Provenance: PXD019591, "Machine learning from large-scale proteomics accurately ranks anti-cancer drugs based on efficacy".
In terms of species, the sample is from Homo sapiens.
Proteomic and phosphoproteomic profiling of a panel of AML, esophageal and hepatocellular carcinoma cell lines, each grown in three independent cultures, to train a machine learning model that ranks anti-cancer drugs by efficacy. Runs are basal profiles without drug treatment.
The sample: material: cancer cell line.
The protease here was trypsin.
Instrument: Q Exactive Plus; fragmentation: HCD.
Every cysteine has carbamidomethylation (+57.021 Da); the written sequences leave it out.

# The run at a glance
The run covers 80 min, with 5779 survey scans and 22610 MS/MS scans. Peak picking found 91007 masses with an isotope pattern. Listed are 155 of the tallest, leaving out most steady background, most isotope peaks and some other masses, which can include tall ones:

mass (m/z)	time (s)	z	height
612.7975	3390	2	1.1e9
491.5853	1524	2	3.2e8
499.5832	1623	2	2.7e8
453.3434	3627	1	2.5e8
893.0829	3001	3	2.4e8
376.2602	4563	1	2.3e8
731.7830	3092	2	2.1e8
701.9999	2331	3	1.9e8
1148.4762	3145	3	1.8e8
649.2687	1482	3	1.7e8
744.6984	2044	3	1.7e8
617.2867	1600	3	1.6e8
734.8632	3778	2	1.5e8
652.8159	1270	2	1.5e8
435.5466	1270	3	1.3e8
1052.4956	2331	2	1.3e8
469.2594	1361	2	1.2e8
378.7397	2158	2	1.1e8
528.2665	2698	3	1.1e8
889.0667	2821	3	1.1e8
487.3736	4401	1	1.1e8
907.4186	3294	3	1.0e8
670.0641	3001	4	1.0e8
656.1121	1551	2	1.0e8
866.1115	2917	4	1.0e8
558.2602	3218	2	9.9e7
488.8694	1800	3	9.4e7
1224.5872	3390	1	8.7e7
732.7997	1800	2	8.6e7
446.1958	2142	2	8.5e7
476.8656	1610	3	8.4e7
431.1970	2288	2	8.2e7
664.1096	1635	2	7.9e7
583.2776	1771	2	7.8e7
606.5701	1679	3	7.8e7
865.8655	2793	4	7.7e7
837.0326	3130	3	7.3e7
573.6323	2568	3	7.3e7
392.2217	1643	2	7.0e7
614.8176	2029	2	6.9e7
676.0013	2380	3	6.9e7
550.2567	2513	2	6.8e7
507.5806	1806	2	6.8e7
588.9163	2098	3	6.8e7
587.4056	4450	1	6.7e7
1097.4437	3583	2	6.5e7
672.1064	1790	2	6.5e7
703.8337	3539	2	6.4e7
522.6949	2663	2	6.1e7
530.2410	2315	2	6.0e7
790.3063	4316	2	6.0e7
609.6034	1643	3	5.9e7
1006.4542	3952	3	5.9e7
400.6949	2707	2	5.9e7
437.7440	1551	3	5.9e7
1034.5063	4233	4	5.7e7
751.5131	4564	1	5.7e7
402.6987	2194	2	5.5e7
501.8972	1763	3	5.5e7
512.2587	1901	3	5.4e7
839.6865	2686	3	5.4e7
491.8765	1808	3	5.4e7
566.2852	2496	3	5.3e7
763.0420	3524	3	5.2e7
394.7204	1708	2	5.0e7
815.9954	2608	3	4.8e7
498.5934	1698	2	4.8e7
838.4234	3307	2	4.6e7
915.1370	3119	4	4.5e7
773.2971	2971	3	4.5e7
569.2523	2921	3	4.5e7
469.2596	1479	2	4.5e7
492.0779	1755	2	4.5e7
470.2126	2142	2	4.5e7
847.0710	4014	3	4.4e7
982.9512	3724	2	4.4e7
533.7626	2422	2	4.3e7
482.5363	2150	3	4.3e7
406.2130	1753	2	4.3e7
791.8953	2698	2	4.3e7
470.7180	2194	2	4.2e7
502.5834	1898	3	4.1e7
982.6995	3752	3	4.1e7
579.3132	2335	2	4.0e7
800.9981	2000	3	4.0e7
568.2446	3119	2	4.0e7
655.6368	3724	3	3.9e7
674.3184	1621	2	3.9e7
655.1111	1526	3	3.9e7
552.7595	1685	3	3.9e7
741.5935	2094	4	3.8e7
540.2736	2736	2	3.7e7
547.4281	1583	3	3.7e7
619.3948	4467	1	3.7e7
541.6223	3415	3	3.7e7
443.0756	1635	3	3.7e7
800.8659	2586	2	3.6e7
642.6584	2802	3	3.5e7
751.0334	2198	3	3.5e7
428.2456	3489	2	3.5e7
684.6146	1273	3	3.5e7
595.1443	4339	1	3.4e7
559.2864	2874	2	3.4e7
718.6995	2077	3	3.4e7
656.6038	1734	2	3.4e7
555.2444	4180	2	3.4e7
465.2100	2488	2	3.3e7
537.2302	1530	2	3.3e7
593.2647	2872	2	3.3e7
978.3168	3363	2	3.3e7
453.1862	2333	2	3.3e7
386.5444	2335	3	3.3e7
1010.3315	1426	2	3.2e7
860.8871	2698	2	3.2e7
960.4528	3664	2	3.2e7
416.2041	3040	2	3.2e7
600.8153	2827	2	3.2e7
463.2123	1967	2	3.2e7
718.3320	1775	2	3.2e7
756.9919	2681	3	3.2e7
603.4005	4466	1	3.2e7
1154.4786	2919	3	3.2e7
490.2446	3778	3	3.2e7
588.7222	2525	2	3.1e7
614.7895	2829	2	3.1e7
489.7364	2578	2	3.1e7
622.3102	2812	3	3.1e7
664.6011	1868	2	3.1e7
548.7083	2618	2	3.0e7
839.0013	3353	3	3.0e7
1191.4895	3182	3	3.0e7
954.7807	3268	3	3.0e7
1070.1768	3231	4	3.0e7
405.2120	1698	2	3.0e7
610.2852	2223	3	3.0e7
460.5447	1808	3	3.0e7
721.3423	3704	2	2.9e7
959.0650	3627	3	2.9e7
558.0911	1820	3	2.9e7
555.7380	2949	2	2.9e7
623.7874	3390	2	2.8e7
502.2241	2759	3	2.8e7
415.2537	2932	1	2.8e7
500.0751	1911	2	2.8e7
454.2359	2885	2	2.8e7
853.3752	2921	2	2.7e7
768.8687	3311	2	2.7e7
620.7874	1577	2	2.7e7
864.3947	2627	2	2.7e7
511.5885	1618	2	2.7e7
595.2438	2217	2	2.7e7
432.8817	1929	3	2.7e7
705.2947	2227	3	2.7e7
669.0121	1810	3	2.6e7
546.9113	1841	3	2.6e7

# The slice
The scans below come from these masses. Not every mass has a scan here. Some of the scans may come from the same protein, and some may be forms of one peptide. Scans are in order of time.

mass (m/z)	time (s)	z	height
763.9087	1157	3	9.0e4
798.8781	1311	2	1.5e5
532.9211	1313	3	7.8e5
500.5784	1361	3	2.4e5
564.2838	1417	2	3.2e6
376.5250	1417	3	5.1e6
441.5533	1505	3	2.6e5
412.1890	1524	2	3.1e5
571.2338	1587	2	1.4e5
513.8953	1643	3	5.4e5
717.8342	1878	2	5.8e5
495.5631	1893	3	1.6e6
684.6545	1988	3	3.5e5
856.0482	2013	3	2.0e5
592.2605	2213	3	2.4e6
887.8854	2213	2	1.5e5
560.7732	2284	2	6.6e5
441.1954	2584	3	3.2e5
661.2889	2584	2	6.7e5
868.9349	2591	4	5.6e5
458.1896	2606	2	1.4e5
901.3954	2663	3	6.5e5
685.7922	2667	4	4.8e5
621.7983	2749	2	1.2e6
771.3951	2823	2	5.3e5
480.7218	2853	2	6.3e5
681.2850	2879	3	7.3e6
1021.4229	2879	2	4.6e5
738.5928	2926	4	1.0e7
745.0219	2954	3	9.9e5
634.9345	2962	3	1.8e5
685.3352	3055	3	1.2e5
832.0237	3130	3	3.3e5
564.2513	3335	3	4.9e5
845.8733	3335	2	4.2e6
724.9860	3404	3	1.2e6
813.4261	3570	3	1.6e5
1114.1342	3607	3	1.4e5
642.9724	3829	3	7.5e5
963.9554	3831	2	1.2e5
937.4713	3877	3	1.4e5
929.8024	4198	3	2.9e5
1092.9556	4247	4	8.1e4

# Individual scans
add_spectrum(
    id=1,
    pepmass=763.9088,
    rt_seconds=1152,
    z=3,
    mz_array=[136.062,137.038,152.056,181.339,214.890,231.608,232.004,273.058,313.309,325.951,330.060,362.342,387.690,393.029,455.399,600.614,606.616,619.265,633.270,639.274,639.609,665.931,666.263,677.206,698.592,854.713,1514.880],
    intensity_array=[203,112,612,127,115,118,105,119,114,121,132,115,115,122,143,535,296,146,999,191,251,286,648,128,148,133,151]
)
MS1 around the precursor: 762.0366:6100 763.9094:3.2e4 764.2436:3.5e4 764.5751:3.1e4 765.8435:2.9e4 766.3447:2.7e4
Peptide call: no reliable match

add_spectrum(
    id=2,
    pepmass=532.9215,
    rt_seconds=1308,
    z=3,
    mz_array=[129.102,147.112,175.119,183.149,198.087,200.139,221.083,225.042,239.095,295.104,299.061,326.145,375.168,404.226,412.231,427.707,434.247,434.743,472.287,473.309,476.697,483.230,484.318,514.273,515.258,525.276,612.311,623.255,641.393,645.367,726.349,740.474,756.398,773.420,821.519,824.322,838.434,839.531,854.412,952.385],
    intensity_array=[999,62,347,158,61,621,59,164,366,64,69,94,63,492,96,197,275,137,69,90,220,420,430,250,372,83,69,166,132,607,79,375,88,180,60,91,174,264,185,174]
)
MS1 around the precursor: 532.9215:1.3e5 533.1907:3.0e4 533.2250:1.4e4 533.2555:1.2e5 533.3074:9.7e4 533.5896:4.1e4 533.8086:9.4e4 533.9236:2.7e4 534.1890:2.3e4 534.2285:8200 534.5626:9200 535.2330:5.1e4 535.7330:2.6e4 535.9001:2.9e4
Peptide call: KAS(+79.97)QQSNQIQTQR
ID confidence: firm, 98%
Peak labels: 200.139 is b2 | 645.367 is y5 | 404.226 is y3 | 515.258 is y4-NH3 | 239.095 is b4-H2O^2 | 175.119 is y1 | 514.273 is y4-H2O | 476.697 is b8^2 | 427.707 is b8-H3PO4^2 | 854.412 is b8-H3PO4 | 773.420 is y6 | 952.385 is b8 | 623.255 is b5 | 824.322 is b7 | 756.398 is y6-NH3 | 525.276 is b5-H3PO4 | 726.349 is b7-H3PO4 | 612.311 is b6-H3PO4

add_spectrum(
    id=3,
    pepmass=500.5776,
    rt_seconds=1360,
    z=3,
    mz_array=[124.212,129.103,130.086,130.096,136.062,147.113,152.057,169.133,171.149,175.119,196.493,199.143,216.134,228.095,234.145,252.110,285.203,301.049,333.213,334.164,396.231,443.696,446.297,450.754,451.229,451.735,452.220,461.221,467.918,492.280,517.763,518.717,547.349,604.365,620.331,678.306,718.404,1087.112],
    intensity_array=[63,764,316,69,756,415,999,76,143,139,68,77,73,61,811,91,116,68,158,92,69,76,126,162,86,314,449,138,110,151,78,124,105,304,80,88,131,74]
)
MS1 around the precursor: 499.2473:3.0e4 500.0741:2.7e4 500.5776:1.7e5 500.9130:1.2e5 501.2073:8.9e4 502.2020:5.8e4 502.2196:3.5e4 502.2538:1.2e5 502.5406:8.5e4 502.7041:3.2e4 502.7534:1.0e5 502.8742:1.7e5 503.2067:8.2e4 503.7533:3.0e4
Peptide call: RKS(+79.97)SENNGTLVSK
ID confidence: tentative, 50%
Runners-up: RKSS(+79.97)ENNGTLVSK, tentative, 45%
The doubt is over which residue is modified.
Peak labels (first sequence): 234.145 is y2 | 129.103 is y1-H2O | 147.113 is y1 | 130.086 is y1-NH3 | 604.365 is y6 | 333.213 is y3 | 718.404 is y7 | 446.297 is y4 | 518.717 is b9-H2O^2 | 285.203 is b2 | 467.918 is p-H3PO4^3 | 547.349 is y5 | 216.134 is y2-H2O

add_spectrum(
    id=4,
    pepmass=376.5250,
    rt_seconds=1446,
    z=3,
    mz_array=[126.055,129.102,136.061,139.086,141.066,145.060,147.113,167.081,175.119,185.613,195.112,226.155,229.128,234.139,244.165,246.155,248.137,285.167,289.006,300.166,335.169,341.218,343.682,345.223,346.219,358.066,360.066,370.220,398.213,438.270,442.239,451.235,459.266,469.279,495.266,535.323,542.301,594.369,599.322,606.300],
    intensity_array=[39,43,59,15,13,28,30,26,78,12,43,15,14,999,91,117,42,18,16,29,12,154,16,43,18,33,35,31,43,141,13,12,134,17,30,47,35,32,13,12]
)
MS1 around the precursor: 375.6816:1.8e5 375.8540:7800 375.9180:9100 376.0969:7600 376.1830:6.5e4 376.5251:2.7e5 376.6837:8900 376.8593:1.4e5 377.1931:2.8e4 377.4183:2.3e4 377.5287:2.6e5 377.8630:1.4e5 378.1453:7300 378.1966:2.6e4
Peptide call: RTAS(+79.97)PPPPPK
ID confidence: good, 95%
Peak labels: 341.218 is y3 | 438.270 is y4 | 244.165 is y2 | 535.323 is y5 | 129.102 is y1-H2O | 398.213 is b4-H3PO4 | 248.137 is b5-H3PO4^2 | 147.113 is y1 | 495.266 is b5-H3PO4 | 226.155 is y2-H2O | 442.239 is b9-H3PO4^2

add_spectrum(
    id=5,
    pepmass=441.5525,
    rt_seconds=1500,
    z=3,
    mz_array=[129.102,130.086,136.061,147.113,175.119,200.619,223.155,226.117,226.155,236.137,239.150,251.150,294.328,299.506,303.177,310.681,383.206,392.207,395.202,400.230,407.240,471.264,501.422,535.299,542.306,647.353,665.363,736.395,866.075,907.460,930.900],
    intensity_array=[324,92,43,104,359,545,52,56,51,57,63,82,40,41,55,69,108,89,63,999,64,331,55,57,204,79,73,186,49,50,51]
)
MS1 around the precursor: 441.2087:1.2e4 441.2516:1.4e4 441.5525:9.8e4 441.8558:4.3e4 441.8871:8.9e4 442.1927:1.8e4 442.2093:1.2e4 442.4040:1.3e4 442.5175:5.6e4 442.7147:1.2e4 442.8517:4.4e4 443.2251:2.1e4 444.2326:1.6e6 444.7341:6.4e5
Peptide call: KPLTSS(+79.97)SAAPQR
ID confidence: speculative, 35%
Runners-up: KPLTS(+79.97)SSAAPQR, speculative, 25%; KPLTSSS(+79.97)AAPQR, speculative, 25%; KPLT(+79.97)SSSAAPQR, speculative, 10%
The doubt is over which residue is modified.
Peak labels (first sequence): 400.230 is y3 | 200.619 is y3^2 | 175.119 is y1 | 471.264 is y4 | 542.306 is y5 | 383.206 is y3-NH3 | 236.137 is y4^2 | 226.117 is int. PQ | 303.177 is y2 | 226.155 is b2

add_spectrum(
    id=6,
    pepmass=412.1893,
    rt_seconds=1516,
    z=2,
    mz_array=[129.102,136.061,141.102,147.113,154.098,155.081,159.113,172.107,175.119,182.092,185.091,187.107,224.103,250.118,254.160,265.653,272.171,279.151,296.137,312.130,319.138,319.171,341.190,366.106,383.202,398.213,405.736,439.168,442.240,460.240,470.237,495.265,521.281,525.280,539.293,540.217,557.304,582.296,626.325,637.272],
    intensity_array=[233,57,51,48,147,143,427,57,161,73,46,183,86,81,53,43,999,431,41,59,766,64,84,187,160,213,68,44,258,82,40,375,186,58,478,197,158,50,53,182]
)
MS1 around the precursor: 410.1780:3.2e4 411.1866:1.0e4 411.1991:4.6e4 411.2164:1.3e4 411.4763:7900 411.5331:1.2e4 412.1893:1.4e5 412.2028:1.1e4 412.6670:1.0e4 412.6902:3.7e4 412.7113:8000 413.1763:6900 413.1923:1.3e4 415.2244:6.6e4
Peptide call: VSPTS(+79.97)PR
ID confidence: firm, 99%
Peak labels: 272.171 is y2 | 319.138 is y5^2 | 539.293 is y5-H3PO4 | 159.113 is a2 | 442.240 is y4-H3PO4 | 540.217 is y4 | 366.106 is int. PTS(+79.97) | 187.107 is b2 | 637.272 is y5 | 175.119 is y1 | 341.190 is y3-H3PO4 | 626.325 is y6-H3PO4 | 254.160 is y2-H2O | 185.091 is int. SP | 439.168 is y3

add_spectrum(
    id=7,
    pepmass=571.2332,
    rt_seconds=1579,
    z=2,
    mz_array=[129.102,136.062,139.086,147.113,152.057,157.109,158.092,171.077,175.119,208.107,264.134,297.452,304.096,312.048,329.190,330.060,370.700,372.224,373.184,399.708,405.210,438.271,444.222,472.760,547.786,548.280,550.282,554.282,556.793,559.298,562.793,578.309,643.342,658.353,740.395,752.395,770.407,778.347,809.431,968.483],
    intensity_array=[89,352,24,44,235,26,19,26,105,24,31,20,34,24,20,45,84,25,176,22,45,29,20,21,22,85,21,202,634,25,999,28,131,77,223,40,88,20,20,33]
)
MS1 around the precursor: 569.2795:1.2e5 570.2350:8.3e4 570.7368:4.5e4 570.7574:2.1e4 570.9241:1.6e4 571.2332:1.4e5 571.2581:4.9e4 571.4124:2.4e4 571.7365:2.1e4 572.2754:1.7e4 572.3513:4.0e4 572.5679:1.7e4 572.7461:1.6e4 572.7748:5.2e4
Peptide call: M(+15.99)SS(+79.97)PPSSPQK
ID confidence: fair, 80%
Runners-up: M(+15.99)S(+79.97)SPPSSPQK, speculative, 10%
The doubt is over which residue is modified.
Peak labels (first sequence): 740.395 is y7 | 643.342 is y6 | 129.102 is y1-H2O | 370.700 is y7^2 | 405.210 is y8-H3PO4^2 | 147.113 is y1 | 304.096 is b3-H3PO4 | 171.077 is b2-CH4SO | 372.224 is y3

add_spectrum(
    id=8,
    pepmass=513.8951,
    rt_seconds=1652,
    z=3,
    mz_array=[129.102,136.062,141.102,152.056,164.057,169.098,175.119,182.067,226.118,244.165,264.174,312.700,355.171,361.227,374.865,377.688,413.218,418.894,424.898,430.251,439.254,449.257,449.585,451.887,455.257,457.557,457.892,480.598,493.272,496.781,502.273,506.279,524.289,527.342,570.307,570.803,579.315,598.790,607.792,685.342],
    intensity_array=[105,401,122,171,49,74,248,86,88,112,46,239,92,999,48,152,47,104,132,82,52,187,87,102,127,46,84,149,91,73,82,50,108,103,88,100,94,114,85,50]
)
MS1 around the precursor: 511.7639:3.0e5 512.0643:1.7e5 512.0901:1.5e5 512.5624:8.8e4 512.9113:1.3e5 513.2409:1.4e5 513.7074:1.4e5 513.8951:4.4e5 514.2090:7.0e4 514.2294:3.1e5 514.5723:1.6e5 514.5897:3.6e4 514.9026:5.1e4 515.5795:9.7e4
Peptide call: APQTS(+79.97)SS(+79.97)PPPVRR
ID confidence: speculative, 35%
Runners-up: APQT(+79.97)SSS(+79.97)PPPVRR, speculative, 30%; APQTS(+79.97)S(+79.97)SPPPVRR, speculative, 15%; APQT(+79.97)SS(+79.97)SPPPVRR, speculative, 10%
The doubt is over which residue is modified.
Peak labels (first sequence): 361.227 is y6^2 | 175.119 is y1 | 312.700 is y5^2 | 141.102 is a2 | 527.342 is y4 | 169.098 is b2 | 439.254 is y8-H3PO4^2 | 264.174 is y4^2

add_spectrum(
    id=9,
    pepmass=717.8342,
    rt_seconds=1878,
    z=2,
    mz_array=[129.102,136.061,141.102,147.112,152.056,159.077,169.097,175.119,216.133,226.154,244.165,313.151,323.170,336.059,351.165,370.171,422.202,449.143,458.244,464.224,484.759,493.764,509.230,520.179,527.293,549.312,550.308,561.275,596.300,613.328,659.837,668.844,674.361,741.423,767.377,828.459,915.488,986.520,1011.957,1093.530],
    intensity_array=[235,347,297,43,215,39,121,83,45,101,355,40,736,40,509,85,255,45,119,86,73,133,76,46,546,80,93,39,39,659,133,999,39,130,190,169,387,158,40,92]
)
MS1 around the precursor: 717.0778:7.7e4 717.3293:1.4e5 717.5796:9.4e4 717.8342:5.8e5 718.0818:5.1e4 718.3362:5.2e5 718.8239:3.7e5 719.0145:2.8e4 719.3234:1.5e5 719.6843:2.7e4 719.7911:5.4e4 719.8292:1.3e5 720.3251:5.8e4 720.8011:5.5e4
Peptide call: (-17.03)-QGS(+79.97)LASSKPASNPK
ID confidence: firm, 99%
Peak labels: 668.844 is p-H3PO4^2 | 613.328 is y6 | 351.165 is b4-H3PO4 | 915.488 is y9 | 244.165 is y2 | 141.102 is int. PA-CO | 422.202 is b5-H3PO4 | 129.102 is y1-H2O | 828.459 is y8 | 986.520 is y10 | 493.764 is y10^2 | 741.423 is y7 | 169.097 is int. PA | 458.244 is y9^2 | 226.154 is y2-H2O | 550.308 is y11^2 | 1093.530 is b12-H3PO4 | 370.171 is int. PASN | 509.230 is b6-H3PO4 | 484.759 is y10-H2O^2 | 520.179 is b5 | 449.143 is b4 | 216.133 is int. SK | 147.112 is y1 | 336.059 is b3 | 159.077 is int. AS | 596.300 is y6-NH3

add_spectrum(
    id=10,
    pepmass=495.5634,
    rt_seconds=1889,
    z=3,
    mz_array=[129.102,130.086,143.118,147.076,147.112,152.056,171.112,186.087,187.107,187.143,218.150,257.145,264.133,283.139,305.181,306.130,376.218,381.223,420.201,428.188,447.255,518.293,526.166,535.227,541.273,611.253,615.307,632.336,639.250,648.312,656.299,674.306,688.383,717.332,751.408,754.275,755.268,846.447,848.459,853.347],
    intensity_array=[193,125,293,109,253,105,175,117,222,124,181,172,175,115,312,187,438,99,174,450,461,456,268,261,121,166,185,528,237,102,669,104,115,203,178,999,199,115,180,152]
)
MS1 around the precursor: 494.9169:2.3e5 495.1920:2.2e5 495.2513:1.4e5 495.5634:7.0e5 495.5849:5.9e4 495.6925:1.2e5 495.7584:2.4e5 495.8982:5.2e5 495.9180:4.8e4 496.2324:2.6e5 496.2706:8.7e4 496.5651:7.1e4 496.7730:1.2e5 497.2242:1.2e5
Peptide call: SRS(+79.97)DIDVNAAASAK
ID confidence: tentative, 55%
Runners-up: S(+79.97)RSDIDVNAAASAK, tentative, 45%
The doubt is over which residue is modified.
Peak labels (first sequence): 754.275 is b6 | 656.299 is b6-H3PO4 | 632.336 is y7 | 447.255 is y5 | 518.293 is y6 | 428.188 is b4-H3PO4 | 376.218 is y4 | 305.181 is y3 | 526.166 is b4 | 147.112 is y1 | 639.250 is b5 | 129.102 is y1-H2O | 615.307 is y7-NH3 | 218.150 is y2 | 611.253 is a5 | 853.347 is b7 | 130.086 is y1-NH3 | 541.273 is b5-H3PO4 | 186.087 is int. NA

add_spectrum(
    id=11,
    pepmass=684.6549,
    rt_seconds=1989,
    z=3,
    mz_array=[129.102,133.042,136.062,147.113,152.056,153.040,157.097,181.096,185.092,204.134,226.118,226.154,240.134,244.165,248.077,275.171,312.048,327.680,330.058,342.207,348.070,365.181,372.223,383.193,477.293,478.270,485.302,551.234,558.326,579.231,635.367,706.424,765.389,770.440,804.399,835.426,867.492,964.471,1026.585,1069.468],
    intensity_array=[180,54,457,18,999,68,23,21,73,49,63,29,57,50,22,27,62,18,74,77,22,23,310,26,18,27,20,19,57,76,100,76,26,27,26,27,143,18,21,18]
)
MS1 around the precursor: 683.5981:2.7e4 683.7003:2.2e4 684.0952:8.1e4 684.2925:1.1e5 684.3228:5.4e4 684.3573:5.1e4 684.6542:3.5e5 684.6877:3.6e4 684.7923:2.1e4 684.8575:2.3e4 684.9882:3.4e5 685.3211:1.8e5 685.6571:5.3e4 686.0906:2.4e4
Peptide call: KVSSSS(+79.97)PQSGCPSPTIPAGK
ID confidence: tentative, 45%
Runners-up: KVSSS(+79.97)SPQSGCPSPTIPAGK, speculative, 15%; KVSSSSPQS(+79.97)GCPSPTIPAGK, speculative, 15%; KVSS(+79.97)SSPQSGCPSPTIPAGK, speculative, 5%
The doubt is over which residue is modified.
Peak labels (first sequence): 372.223 is y4 | 129.102 is y1-H2O | 867.492 is y9 | 342.207 is y7^2 | 133.042 is immonium C(cam) | 204.134 is y2 | 275.171 is y3 | 770.440 is y8 | 147.113 is y1

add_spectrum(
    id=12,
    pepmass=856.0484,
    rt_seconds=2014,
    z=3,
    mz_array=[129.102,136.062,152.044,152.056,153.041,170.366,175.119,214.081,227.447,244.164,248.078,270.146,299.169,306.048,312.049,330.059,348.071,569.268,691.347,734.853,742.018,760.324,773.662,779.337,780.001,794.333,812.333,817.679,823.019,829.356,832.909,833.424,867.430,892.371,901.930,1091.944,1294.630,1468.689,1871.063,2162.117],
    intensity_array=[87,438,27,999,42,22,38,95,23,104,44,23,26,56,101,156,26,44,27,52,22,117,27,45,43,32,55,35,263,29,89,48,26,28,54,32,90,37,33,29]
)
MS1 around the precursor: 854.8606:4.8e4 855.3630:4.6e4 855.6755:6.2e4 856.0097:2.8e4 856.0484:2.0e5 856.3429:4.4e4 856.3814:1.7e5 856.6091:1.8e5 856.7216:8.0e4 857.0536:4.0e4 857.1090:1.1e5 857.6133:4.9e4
Peptide call: GSSLSSESS(+79.97)PVSSPATNHSSPASTPK
ID confidence: tentative, 45%
Peak labels: 244.164 is y2 | 214.081 is b3-H2O | 1294.630 is y13 | 832.909 is y17^2 | 129.102 is y1-H2O | 734.853 is y15^2 | 1468.689 is y15 | 867.430 is y18-H3PO4^2

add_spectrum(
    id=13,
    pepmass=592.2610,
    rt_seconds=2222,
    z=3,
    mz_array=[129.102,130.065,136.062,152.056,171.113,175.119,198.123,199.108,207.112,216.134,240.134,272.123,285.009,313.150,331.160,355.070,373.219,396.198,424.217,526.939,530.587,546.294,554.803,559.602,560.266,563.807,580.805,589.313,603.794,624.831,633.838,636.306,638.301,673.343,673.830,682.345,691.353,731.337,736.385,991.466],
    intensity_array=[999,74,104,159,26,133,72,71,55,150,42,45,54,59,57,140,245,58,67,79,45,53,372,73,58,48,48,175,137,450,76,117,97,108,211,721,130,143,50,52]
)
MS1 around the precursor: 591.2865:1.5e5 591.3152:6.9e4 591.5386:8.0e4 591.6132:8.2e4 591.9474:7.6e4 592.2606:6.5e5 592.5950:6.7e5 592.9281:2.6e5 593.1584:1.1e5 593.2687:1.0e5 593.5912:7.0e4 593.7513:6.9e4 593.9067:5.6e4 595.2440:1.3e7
Peptide call: SKDAS(+79.97)PINRWS(+79.97)PTR
ID confidence: good, 90%
Peak labels: 554.803 is y9-H3PO4^2 | 373.219 is y3 | 216.134 is b2 | 731.337 is y12-H3PO4^2 | 603.794 is y9^2 | 175.119 is y1 | 638.301 is y10-H3PO4^2 | 559.602 is p-H3PO4^3 | 198.123 is b2-H2O | 199.108 is b2-NH3 | 313.150 is b3-H2O | 331.160 is b3

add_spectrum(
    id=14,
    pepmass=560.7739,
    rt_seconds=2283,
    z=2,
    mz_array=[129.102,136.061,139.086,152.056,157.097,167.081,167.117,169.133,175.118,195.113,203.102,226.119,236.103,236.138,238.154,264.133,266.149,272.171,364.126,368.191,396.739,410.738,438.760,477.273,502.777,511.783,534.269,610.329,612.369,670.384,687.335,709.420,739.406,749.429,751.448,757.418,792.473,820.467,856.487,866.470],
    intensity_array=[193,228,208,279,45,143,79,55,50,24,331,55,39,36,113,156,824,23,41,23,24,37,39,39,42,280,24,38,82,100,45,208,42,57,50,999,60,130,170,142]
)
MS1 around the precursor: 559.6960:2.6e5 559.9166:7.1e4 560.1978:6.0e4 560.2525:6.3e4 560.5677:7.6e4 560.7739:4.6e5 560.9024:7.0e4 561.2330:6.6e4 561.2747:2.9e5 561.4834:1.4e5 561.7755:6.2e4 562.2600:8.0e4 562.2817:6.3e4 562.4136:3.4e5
Peptide call: S(+79.97)PVSTRPLPS
ID confidence: firm, 99%
Peak labels: 757.418 is y7 | 266.149 is b3-H3PO4 | 203.102 is y2 | 511.783 is p-H3PO4^2 | 856.487 is y8 | 167.081 is b2-H3PO4 | 820.467 is b8-H3PO4 | 670.384 is y6 | 739.406 is y7-H2O | 364.126 is b3 | 477.273 is y9^2 | 610.329 is b6-H3PO4 | 410.738 is b8-H3PO4^2

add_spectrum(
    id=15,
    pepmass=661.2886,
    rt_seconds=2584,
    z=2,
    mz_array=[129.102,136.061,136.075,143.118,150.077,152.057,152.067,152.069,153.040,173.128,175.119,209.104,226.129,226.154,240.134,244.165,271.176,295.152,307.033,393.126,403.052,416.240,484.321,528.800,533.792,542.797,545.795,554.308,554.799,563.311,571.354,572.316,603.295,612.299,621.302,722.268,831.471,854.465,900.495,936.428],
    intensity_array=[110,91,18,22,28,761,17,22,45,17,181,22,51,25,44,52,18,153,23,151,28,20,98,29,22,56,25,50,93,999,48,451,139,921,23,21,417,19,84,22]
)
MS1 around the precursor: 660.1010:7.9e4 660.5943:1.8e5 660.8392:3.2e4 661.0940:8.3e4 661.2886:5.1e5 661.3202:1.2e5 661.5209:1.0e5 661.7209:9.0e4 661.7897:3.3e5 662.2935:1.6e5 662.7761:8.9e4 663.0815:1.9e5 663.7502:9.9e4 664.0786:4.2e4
Peptide call: S(+79.97)RS(+79.97)PYSPVLR
ID confidence: firm, 99%
Peak labels: 612.299 is p-H3PO4^2 | 831.471 is y7 | 175.119 is y1 | 393.126 is b3-H3PO4 | 484.321 is y4 | 900.495 is y8-H3PO4 | 226.129 is b2-H3PO4 | 571.354 is y5 | 528.800 is y9-H3PO4^2 | 416.240 is y7^2 | 271.176 is y2-NH3 | 136.075 is immonium Y

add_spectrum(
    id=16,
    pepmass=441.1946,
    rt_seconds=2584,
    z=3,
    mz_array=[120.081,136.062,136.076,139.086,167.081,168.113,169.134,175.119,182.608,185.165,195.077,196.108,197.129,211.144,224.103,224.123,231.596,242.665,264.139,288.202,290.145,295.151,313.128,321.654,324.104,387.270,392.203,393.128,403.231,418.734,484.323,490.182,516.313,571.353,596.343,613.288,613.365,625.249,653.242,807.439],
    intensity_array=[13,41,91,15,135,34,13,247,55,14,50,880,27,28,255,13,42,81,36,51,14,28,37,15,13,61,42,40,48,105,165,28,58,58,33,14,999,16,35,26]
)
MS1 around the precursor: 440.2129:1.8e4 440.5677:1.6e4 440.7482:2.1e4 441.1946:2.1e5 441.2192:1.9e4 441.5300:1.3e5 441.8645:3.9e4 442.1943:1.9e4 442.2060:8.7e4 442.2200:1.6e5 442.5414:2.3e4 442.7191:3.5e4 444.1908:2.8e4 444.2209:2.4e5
Same neutral mass as scan 15, in a different charge state and at about the same time. Shared peaks include that scan's y1, y4 and y5.
Peptide call: S(+79.97)RS(+79.97)PYSPVLR
ID confidence: good, 95%
Peak labels: 175.119 is y1 | 484.323 is y4 | 136.076 is immonium Y | 242.665 is y4^2 | 387.270 is y3 | 571.353 is y5 | 288.202 is y2 | 393.128 is b3-H3PO4 | 653.242 is b5-H3PO4 | 490.182 is b4-H3PO4 | 324.104 is b2

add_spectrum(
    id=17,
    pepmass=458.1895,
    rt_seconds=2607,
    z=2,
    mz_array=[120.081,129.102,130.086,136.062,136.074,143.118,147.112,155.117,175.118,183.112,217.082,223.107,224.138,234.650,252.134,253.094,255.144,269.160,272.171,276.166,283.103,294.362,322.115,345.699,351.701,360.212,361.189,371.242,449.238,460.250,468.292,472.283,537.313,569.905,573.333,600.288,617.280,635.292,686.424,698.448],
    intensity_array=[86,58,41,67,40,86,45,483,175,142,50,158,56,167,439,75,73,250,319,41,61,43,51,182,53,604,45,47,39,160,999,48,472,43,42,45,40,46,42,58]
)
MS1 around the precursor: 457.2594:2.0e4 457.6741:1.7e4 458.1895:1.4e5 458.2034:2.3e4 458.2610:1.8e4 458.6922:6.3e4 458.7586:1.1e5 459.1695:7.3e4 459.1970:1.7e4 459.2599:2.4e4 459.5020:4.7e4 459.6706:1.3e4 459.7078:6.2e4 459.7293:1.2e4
Peptide call: S(+79.97)LS(+79.97)PVPR
ID confidence: firm, 99%
Peak labels: 468.292 is y4 | 537.313 is y5-H3PO4 | 272.171 is y2 | 269.160 is y5-H3PO4^2 | 175.118 is y1 | 234.650 is y4^2 | 183.112 is b2-H3PO4 | 253.094 is a2 | 255.144 is y2-NH3 | 371.242 is y3 | 635.292 is y5 | 617.280 is y5-H2O

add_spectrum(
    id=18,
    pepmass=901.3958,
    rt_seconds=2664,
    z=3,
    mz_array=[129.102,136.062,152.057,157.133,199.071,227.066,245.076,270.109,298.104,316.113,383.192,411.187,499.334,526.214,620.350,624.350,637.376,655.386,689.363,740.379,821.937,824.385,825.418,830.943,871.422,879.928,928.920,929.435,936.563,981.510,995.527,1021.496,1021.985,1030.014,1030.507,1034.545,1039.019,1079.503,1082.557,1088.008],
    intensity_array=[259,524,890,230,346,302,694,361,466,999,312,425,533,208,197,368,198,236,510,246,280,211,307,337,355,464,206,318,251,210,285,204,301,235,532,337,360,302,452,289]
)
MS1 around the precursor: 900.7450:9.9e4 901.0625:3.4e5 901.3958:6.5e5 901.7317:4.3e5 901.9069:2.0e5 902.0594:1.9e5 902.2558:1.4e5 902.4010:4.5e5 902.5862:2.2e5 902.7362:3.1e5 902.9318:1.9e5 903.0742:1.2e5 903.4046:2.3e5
Peptide call: EDALDDSVSSSSVHAS(+79.97)PLASS(+79.97)PVRK via the M+1 peak
ID confidence: tentative, 60%
Runners-up: EDALDDSVSSSSVHAS(+79.97)PLAS(+79.97)SPVRK via the M+1 peak, speculative, 10%; EDALDDSVSSSS(+79.97)VHASPLASS(+79.97)PVRK via the M+1 peak, speculative, 5%
The doubt is over which residue is modified.
Peak labels (first sequence): 316.113 is b3 | 245.076 is b2 | 499.334 is y4 | 1030.507 is y20-H3PO4^2 | 298.104 is b3-H2O | 879.928 is y17-H3PO4^2 | 411.187 is b4-H2O | 1034.545 is y9 | 227.066 is b2-H2O | 1021.985 is y19^2 | 1088.008 is y21-H3PO4^2 | 129.102 is y1-H2O | 936.563 is y9-H3PO4 | 655.386 is y6-H3PO4 | 526.214 is b5-H2O | 928.920 is y17^2

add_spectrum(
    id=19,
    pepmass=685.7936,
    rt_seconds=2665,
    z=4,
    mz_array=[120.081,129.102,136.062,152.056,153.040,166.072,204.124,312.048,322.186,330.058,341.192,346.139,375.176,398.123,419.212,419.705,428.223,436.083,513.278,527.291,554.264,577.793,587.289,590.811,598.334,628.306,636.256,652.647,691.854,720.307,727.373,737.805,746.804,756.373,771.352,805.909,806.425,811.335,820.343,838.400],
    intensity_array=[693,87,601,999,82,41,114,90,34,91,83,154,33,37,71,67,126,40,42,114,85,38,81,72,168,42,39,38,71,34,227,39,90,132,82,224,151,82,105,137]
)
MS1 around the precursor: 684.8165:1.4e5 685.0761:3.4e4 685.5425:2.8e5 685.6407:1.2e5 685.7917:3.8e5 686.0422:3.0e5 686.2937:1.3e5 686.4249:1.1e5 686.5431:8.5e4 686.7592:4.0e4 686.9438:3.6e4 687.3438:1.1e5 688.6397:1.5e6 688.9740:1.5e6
Peptide call: RVNSN(+0.98)GKES(+79.97)PGS(+79.97)SEFFQEAVSHGK via the M+1 peak
ID confidence: fair, 80%
Runners-up: RVN(+0.98)SNGKES(+79.97)PGS(+79.97)SEFFQEAVSHGK via the M+1 peak, speculative, 5%
Peak labels (first sequence): 727.373 is y7 | 598.334 is y6 | 838.400 is y8-NH3 | 428.223 is y4 | 527.291 is y5 | 820.343 is b15-H3PO4^2 | 746.804 is b14-H3PO4^2 | 129.102 is y1-H2O | 554.264 is b5-H2O | 341.192 is y3 | 419.212 is y8-H2O^2 | 419.705 is y8-NH3^2

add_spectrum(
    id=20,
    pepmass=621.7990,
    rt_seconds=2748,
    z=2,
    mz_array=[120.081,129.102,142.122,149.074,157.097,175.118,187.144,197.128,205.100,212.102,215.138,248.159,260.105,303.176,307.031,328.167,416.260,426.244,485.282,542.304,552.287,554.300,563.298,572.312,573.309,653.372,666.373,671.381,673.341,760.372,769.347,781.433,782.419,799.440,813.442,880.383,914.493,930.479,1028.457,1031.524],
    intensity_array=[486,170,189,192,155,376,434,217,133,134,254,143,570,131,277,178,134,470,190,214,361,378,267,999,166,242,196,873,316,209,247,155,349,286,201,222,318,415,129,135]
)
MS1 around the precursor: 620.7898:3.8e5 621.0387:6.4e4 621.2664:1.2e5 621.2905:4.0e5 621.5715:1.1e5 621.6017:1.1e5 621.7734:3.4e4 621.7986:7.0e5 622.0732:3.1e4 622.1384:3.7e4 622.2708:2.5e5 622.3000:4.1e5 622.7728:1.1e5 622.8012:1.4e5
Peptide call: LTMQVSS(+79.97)LQR
ID confidence: good, 95%
Peak labels: 572.312 is y5-H3PO4 | 671.381 is y6-H3PO4 | 260.105 is int. MQ | 187.144 is a2 | 930.479 is y8-H3PO4 | 175.118 is y1 | 799.440 is y7-H3PO4 | 215.138 is b2 | 880.383 is y7-NH3 | 197.128 is b2-H2O | 485.282 is y4-H3PO4 | 328.167 is b3-H2O | 573.309 is b5 | 1031.524 is y9-H3PO4 | 416.260 is y3 | 303.176 is y2 | 1028.457 is y8

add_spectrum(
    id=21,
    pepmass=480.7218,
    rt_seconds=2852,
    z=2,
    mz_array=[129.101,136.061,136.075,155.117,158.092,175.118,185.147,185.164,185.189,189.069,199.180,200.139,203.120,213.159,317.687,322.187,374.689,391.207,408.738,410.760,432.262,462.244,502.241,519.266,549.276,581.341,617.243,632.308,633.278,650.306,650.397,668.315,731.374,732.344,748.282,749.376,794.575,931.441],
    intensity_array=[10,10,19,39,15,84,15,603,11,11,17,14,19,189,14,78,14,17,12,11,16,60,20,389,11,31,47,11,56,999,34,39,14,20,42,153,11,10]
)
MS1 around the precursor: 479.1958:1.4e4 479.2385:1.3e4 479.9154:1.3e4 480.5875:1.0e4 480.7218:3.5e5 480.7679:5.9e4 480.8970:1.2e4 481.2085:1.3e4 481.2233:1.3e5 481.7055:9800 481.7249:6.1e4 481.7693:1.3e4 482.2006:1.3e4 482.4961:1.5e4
Peptide call: IVMGAS(+79.97)FR
ID confidence: firm, 99%
Peak labels: 650.306 is y6-H3PO4 | 185.164 is a2 | 519.266 is y5-H3PO4 | 213.159 is b2 | 749.376 is y7-H3PO4 | 175.118 is y1 | 322.187 is y2 | 462.244 is y4-H3PO4 | 617.243 is y5 | 748.282 is y6 | 391.207 is y3-H3PO4 | 158.092 is y1-NH3 | 189.069 is int. MG

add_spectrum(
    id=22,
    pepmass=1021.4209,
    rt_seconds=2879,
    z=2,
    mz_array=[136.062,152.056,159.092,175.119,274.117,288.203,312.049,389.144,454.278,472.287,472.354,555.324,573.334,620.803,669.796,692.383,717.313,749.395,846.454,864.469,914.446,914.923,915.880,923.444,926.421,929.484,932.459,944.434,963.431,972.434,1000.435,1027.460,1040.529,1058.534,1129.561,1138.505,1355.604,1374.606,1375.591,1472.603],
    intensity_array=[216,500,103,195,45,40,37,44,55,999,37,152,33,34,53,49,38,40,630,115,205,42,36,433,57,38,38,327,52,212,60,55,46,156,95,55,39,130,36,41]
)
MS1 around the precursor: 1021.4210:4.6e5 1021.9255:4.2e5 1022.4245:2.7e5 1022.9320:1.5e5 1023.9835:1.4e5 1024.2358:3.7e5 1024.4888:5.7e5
Peptide call: LSSWDQAET(+79.97)PGHT(+79.97)PSLR
ID confidence: good, 95%
Peak labels: 472.287 is y4 | 846.454 is y8-H3PO4 | 944.434 is y8 | 972.434 is p-H3PO4^2 | 175.119 is y1 | 555.324 is y5-H3PO4 | 159.092 is immonium W | 1000.435 is b9-H3PO4 | 926.421 is y8-H2O | 454.278 is y4-H2O | 692.383 is y6-H3PO4 | 274.117 is int. SW | 389.144 is int. SWD | 288.203 is y2 | 1355.604 is y12-H3PO4 | 717.313 is b6

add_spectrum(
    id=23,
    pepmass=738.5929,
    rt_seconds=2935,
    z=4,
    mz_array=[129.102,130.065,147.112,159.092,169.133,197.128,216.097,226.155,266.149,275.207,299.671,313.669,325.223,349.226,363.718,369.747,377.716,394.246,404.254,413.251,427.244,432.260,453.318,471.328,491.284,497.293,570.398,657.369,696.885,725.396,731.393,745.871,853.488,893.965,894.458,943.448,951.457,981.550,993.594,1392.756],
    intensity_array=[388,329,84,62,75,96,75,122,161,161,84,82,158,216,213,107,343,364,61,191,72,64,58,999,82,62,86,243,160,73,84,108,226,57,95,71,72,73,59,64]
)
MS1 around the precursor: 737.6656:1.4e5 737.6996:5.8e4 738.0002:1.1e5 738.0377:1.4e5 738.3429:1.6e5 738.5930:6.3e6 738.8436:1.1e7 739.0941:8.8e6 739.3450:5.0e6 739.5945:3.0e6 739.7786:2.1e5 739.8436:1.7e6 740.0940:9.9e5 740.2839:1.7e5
Peptide call: KPPAPPS(+79.97)PVQSQS(+79.97)PSTNWS(+79.97)PAVPVKK
ID confidence: fair, 75%
Runners-up: KPPAPPS(+79.97)PVQS(+79.97)QSPSTNWS(+79.97)PAVPVKK, speculative, 20%
The doubt is over which residue is modified.
Peak labels (first sequence): 471.328 is y4 | 129.102 is y1-H2O | 394.246 is b4 | 377.716 is b8-H3PO4^2 | 657.369 is b7-H3PO4 | 853.488 is b9-H3PO4 | 275.207 is y2 | 266.149 is int. PPA | 696.885 is y13-H3PO4^2 | 325.223 is int. PVK | 226.155 is b2 | 745.871 is y13^2 | 369.747 is y7^2 | 197.128 is int. PV | 570.398 is y5 | 147.112 is y1 | 216.097 is int. QS | 169.133 is int. PV-CO | 981.550 is b10-H3PO4 | 1392.756 is y13-H3PO4 | 497.293 is y9-H3PO4^2 | 159.092 is immonium W | 404.254 is y8-H3PO4^2 | 993.594 is y9-H3PO4 | 453.318 is y4-H2O

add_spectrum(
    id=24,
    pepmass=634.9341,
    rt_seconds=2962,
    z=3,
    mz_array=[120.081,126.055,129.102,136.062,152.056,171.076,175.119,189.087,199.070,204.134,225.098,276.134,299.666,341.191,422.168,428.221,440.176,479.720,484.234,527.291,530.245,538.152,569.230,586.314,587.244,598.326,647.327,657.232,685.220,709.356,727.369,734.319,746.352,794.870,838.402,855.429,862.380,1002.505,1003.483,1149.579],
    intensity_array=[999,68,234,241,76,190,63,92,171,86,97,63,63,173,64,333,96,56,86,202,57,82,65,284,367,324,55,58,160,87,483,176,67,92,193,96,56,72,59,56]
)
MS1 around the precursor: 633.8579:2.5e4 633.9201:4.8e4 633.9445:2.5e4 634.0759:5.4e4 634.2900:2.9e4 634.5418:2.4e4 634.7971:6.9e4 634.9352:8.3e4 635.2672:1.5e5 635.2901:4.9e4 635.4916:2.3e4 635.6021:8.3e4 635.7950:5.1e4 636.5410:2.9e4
Peptide call: ESPGS(+79.97)SEFFQEAVSHGK
ID confidence: tentative, 60%
Runners-up: ES(+79.97)PGSSEFFQEAVSHGK, speculative, 20%; ESPGSS(+79.97)EFFQEAVSHGK, speculative, 20%
The doubt is over which residue is modified.
Peak labels (first sequence): 120.081 is immonium F | 727.369 is y7 | 428.221 is y4 | 598.326 is y6 | 129.102 is y1-H2O | 527.291 is y5 | 838.402 is y8-NH3 | 341.191 is y3 | 199.070 is b2-H2O | 685.220 is int. PGS(+79.97)SEF | 225.098 is int. SH | 440.176 is b5-H3PO4 | 855.429 is y8 | 189.087 is a2 | 794.870 is y15-H3PO4^2 | 709.356 is y7-H2O | 204.134 is y2 | 538.152 is b5 | 1002.505 is y9 | 746.352 is y14-H3PO4^2 | 299.666 is y6^2 | 276.134 is int. FQ | 1149.579 is y10

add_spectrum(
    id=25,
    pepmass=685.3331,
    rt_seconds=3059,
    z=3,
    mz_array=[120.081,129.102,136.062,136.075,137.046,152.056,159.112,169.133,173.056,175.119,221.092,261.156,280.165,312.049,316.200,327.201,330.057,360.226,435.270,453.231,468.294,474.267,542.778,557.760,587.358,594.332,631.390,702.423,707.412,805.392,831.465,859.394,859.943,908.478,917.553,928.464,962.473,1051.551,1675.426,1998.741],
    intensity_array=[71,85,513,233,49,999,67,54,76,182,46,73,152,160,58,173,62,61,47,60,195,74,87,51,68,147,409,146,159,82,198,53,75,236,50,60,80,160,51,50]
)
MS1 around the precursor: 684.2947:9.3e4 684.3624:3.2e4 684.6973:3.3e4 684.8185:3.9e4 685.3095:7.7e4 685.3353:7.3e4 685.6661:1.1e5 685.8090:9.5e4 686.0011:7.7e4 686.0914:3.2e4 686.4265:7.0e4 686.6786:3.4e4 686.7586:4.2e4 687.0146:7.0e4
Peptide call: S(+79.97)APSRPQQAGYEAPVLFR
ID confidence: firm, 98%
Peak labels: 631.390 is y5 | 908.478 is y16^2 | 136.075 is immonium Y | 831.465 is y7 | 175.119 is y1 | 1051.551 is y9 | 702.423 is y6 | 962.473 is b10-H3PO4 | 859.943 is y15^2 | 120.081 is immonium F | 360.226 is int. VLF | 453.231 is b9-H3PO4^2 | 316.200 is y5^2 | 435.270 is y3

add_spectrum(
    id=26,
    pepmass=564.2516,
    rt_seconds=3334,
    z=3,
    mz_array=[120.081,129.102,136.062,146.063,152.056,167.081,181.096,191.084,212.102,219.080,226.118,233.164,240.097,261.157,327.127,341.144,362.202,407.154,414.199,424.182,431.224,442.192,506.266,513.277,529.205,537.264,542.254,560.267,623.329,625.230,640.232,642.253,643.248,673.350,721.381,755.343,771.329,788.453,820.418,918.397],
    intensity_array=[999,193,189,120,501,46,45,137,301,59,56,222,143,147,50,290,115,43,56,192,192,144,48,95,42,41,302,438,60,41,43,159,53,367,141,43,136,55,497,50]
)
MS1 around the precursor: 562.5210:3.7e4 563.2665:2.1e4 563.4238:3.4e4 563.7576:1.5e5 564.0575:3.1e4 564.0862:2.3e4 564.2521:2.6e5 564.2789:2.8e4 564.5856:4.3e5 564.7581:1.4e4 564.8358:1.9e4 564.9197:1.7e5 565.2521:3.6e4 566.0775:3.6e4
Peptide call: MSPNETLFLES(+79.97)TNK
ID confidence: good, 85%
Runners-up: MSPNETLFLEST(+79.97)NK, speculative, 15%
The doubt is over which residue is modified.
Peak labels (first sequence): 120.081 is immonium F | 820.418 is y7-H3PO4 | 560.267 is y5-H3PO4 | 673.350 is y6-H3PO4 | 212.102 is int. PN | 341.144 is int. PNE | 129.102 is y1-H2O | 431.224 is y4-H3PO4 | 642.253 is b6-H2O | 261.157 is y2 | 442.192 is int. PNET | 191.084 is a2 | 771.329 is y6 | 362.202 is y3 | 219.080 is b2 | 643.248 is b6-NH3 | 918.397 is y7 | 755.343 is b7-H2O | 640.232 is y5-H2O | 529.205 is y4

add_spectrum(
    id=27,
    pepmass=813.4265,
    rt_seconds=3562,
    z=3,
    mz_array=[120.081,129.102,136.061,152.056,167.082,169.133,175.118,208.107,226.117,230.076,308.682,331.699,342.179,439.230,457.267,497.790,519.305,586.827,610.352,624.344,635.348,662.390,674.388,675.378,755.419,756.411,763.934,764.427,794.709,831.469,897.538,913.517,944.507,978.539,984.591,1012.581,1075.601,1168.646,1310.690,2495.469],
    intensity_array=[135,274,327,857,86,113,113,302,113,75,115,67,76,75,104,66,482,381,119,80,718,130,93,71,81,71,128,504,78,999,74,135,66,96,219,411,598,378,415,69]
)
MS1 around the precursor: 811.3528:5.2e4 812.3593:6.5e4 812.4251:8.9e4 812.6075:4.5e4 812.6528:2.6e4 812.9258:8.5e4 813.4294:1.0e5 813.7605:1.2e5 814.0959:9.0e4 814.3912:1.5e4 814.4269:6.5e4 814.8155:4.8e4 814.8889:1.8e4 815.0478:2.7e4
Peptide call: RPPPAPPVTVSS(+79.97)PPFPVPVYTR
ID confidence: fair, 75%
Runners-up: RPPPAPPVTVS(+79.97)SPPFPVPVYTR, speculative, 20%
The doubt is over which residue is modified.
Peak labels (first sequence): 831.469 is y7 | 635.348 is y5 | 1075.601 is y9 | 519.305 is b5 | 1012.581 is b10 | 586.827 is y10^2 | 1168.646 is b12-H3PO4 | 120.081 is immonium F | 913.517 is b9 | 308.682 is b6^2 | 175.118 is y1 | 457.267 is b9^2 | 978.539 is y8 | 755.419 is b15-H3PO4^2 | 342.179 is int. PPF | 439.230 is y3 | 497.790 is b10-H2O^2

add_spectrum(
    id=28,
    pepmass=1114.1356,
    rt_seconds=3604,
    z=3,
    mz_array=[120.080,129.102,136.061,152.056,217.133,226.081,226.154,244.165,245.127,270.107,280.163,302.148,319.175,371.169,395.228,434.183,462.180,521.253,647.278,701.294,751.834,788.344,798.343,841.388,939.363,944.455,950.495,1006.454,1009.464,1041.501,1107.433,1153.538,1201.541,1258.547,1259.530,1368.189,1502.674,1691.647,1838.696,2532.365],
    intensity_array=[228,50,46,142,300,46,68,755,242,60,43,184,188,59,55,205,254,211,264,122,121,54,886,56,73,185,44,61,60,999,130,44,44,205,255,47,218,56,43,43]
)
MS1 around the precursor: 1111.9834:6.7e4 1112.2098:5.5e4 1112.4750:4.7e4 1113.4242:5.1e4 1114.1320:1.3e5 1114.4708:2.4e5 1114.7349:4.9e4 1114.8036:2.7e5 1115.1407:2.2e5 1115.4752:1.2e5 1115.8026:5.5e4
Peptide call: (+42.01)-ASSSGSS(+79.97)PRPAPDENEFPFGCPPTVCQDPK
ID confidence: tentative, 45%
Runners-up: (+42.01)-ASSSGS(+79.97)SPRPAPDENEFPFGCPPTVCQDPK, speculative, 15%; (+42.01)-ASS(+79.97)SGSSPRPAPDENEFPFGCPPTVCQDPK, speculative, 15%; (+42.01)-AS(+79.97)SSGSSPRPAPDENEFPFGCPPTVCQDPK, speculative, 10%
The doubt is over which residue is modified.
Peak labels (first sequence): 1041.501 is y9 | 244.165 is y2 | 217.133 is int. FP-CO | 647.278 is y5 | 462.180 is int. PFGC | 245.127 is int. FP | 120.080 is immonium F | 1502.674 is y13 | 521.253 is y9^2 | 1258.547 is y11 | 944.455 is y8 | 302.148 is int. PFG | 1107.433 is b11 | 701.294 is int. PTVCQD | 751.834 is y13^2 | 939.363 is b9 | 226.154 is y2-H2O | 1009.464 is b11-H3PO4 | 270.107 is b3-H2O | 841.388 is b9-H3PO4 | 1691.647 is b16 | 395.228 is int. PPTV | 129.102 is y1-H2O | 1201.541 is y10 | 1838.696 is b17

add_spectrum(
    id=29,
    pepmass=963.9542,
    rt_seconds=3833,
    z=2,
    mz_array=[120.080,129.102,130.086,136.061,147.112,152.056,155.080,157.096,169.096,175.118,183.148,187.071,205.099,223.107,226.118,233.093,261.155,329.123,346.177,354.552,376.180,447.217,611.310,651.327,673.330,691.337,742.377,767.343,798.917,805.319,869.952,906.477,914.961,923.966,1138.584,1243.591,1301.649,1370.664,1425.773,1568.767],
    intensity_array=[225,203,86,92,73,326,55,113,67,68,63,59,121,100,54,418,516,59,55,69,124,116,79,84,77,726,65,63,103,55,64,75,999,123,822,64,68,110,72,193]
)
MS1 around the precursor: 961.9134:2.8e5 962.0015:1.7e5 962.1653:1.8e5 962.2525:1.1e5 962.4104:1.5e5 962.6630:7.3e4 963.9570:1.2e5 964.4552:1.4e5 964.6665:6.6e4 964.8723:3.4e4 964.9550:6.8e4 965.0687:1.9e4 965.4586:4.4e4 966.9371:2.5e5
Peptide call: TMIIS(+79.97)PERLDPFADGGK
ID confidence: firm, 99%
Peak labels: 914.961 is p-H3PO4^2 | 1138.584 is b10-H3PO4 | 691.337 is y7 | 261.155 is y3 | 233.093 is b2 | 120.080 is immonium F | 129.102 is y1-H2O | 1568.767 is b14-H3PO4 | 376.180 is y4 | 205.099 is a2 | 447.217 is y5 | 1370.664 is y13-H3PO4 | 798.917 is y15-H3PO4^2 | 130.086 is y1-NH3 | 651.327 is y12^2 | 611.310 is int. PERLD | 673.330 is y7-H2O | 147.112 is y1 | 1301.649 is y12 | 742.377 is y14-H3PO4^2 | 187.071 is int. AD | 346.177 is b3

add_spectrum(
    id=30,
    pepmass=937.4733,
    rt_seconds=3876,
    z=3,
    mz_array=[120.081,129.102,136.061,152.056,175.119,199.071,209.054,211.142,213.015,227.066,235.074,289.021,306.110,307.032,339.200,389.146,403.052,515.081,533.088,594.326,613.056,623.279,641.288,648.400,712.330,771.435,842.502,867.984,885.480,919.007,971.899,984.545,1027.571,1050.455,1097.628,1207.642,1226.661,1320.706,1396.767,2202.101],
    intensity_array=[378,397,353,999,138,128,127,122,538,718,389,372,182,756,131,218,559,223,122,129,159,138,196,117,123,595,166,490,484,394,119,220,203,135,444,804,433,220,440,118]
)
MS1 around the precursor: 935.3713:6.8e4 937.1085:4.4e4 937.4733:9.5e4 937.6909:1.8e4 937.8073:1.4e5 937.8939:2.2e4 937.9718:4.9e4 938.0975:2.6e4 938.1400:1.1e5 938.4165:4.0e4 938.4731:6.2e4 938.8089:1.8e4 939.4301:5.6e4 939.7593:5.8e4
Peptide call: SSGTAS(+79.97)SVAFTPLQGLEIVNPQAAEKK
ID confidence: speculative, 25%
Runners-up: S(+79.97)SGTASSVAFTPLQGLEIVNPQAAEKK, speculative, 15%; SSGT(+79.97)ASSVAFTPLQGLEIVNPQAAEKK, speculative, 15%; SS(+79.97)GTASSVAFTPLQGLEIVNPQAAEKK, speculative, 15%
The doubt is over which residue is modified.
Peak labels (first sequence): 771.435 is y7 | 867.984 is y16^2 | 885.480 is y8 | 1097.628 is y10 | 1396.767 is y13 | 1226.661 is y11 | 129.102 is y1-H2O | 120.081 is immonium F | 984.545 is y9 | 1027.571 is y19^2 | 339.200 is int. PLQ

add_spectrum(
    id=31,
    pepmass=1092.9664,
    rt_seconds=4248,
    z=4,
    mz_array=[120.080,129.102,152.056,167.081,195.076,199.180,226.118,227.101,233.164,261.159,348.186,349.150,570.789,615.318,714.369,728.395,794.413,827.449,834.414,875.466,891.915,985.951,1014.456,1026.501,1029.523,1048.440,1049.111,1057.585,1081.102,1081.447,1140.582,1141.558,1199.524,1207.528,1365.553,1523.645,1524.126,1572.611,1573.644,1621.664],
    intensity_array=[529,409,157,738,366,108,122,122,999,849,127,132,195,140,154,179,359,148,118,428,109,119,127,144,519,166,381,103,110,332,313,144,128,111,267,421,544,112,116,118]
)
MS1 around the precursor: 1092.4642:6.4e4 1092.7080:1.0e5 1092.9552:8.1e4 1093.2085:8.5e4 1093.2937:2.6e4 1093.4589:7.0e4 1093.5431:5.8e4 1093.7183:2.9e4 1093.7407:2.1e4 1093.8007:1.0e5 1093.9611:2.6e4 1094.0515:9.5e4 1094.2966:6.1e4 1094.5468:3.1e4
Peptide call: unidentified

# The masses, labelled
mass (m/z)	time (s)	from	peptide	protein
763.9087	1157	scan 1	unknown	-
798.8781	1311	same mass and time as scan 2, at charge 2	KAS(+79.97)QQSNQIQTQR	CTDSPL2
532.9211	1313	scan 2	KAS(+79.97)QQSNQIQTQR	CTDSPL2
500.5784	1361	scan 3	RKS(+79.97)SENNGTLVSK (site uncertain)	KDM3A
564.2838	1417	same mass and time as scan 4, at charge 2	RTAS(+79.97)PPPPPK	SRRM1
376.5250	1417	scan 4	RTAS(+79.97)PPPPPK	SRRM1
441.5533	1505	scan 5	KPLTSS(+79.97)SAAPQR (site uncertain)	MAPRE1
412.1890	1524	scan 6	VSPTS(+79.97)PR	AKAP11
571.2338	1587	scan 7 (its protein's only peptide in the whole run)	M(+15.99)SS(+79.97)PPSSPQK (site uncertain)	FNDC3A (rests on one peptide)
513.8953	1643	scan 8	APQTS(+79.97)SS(+79.97)PPPVRR (site uncertain)	SRRM1
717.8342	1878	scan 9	(-17.03)-QGS(+79.97)LASSKPASNPK	AKAP11
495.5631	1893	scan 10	SRS(+79.97)DIDVNAAASAK (site uncertain)	CLASP1
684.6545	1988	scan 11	KVSSSS(+79.97)PQSGCPSPTIPAGK (only a guess)	ASXL2, if the peptide is right
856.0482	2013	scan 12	GSSLSSESS(+79.97)PVSSPATNHSSPASTPK (only a guess)	GSE1, if the peptide is right
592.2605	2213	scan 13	SKDAS(+79.97)PINRWS(+79.97)PTR	PRP4K
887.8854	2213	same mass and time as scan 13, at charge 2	SKDAS(+79.97)PINRWS(+79.97)PTR	PRP4K
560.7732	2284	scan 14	S(+79.97)PVSTRPLPS	LSM14A
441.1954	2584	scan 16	S(+79.97)RS(+79.97)PYSPVLR	CDK13
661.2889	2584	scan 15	S(+79.97)RS(+79.97)PYSPVLR	CDK13
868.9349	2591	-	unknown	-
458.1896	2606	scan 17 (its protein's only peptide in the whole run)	S(+79.97)LS(+79.97)PVPR	BCLAF3 (rests on one peptide)
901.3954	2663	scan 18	EDALDDSVSSSSVHAS(+79.97)PLASS(+79.97)PVRK via the M+1 peak (uncertain)	RANBP2 (or a close relative), if the peptide is right
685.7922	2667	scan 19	RVNSN(+0.98)GKES(+79.97)PGS(+79.97)SEFFQEAVSHGK via the M+1 peak (uncertain)	MIER1
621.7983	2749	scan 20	LTMQVSS(+79.97)LQR	DEK
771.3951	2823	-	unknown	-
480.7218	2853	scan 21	IVMGAS(+79.97)FR	TALDO1
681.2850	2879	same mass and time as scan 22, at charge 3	LSSWDQAET(+79.97)PGHT(+79.97)PSLR	SF3B1
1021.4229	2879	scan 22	LSSWDQAET(+79.97)PGHT(+79.97)PSLR	SF3B1
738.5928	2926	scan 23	KPPAPPS(+79.97)PVQSQS(+79.97)PSTNWS(+79.97)PAVPVKK (site uncertain)	SRRM1
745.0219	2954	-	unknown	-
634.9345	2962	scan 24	ESPGS(+79.97)SEFFQEAVSHGK (site uncertain)	MIER1
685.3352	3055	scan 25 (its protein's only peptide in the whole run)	S(+79.97)APSRPQQAGYEAPVLFR	BLOC1S4 (rests on one peptide)
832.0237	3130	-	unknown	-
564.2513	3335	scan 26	MSPNETLFLES(+79.97)TNK (site uncertain)	RRAGC (or a close relative)
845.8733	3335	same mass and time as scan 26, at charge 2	MSPNETLFLES(+79.97)TNK (site uncertain)	RRAGC (or a close relative)
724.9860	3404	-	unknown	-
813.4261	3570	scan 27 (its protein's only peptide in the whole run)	RPPPAPPVTVSS(+79.97)PPFPVPVYTR (site uncertain)	ADAM8 (rests on one peptide)
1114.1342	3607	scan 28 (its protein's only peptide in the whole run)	(+42.01)-ASSSGSS(+79.97)PRPAPDENEFPFGCPPTVCQDPK (only a guess)	TRAF1, if the peptide is right (rests on one peptide)
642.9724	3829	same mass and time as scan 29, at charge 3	TMIIS(+79.97)PERLDPFADGGK	SF3B1
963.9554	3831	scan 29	TMIIS(+79.97)PERLDPFADGGK	SF3B1
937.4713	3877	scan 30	SSGTAS(+79.97)SVAFTPLQGLEIVNPQAAEKK (only a guess)	PRPF31, if the peptide is right
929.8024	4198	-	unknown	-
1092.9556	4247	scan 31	unknown	-

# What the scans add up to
- Scans 4, 8 and 23: 3 peptides of Serine/arginine repetitive matrix protein 1 (SRRM1, Q8IYB3). These scans cover residues 613-622, 690-702 and 763-788 of its 904 residues.
- Scans 6 and 9: 2 peptides of A-kinase anchor protein 11 (AKAP11, Q9UKA4). These scans cover residues 129-135 and 1609-1622 of its 1901 residues.
- Scans 19 and 24: 2 peptides of Mesoderm induction early response protein 1 (MIER1, Q8N108). These scans cover residues 480-503 of its 512 residues.
- Scans 22 and 29: 2 peptides of Splicing factor 3B subunit 1 (SF3B1, O75533). These scans cover residues 125-141 and 215-231 of its 1304 residues.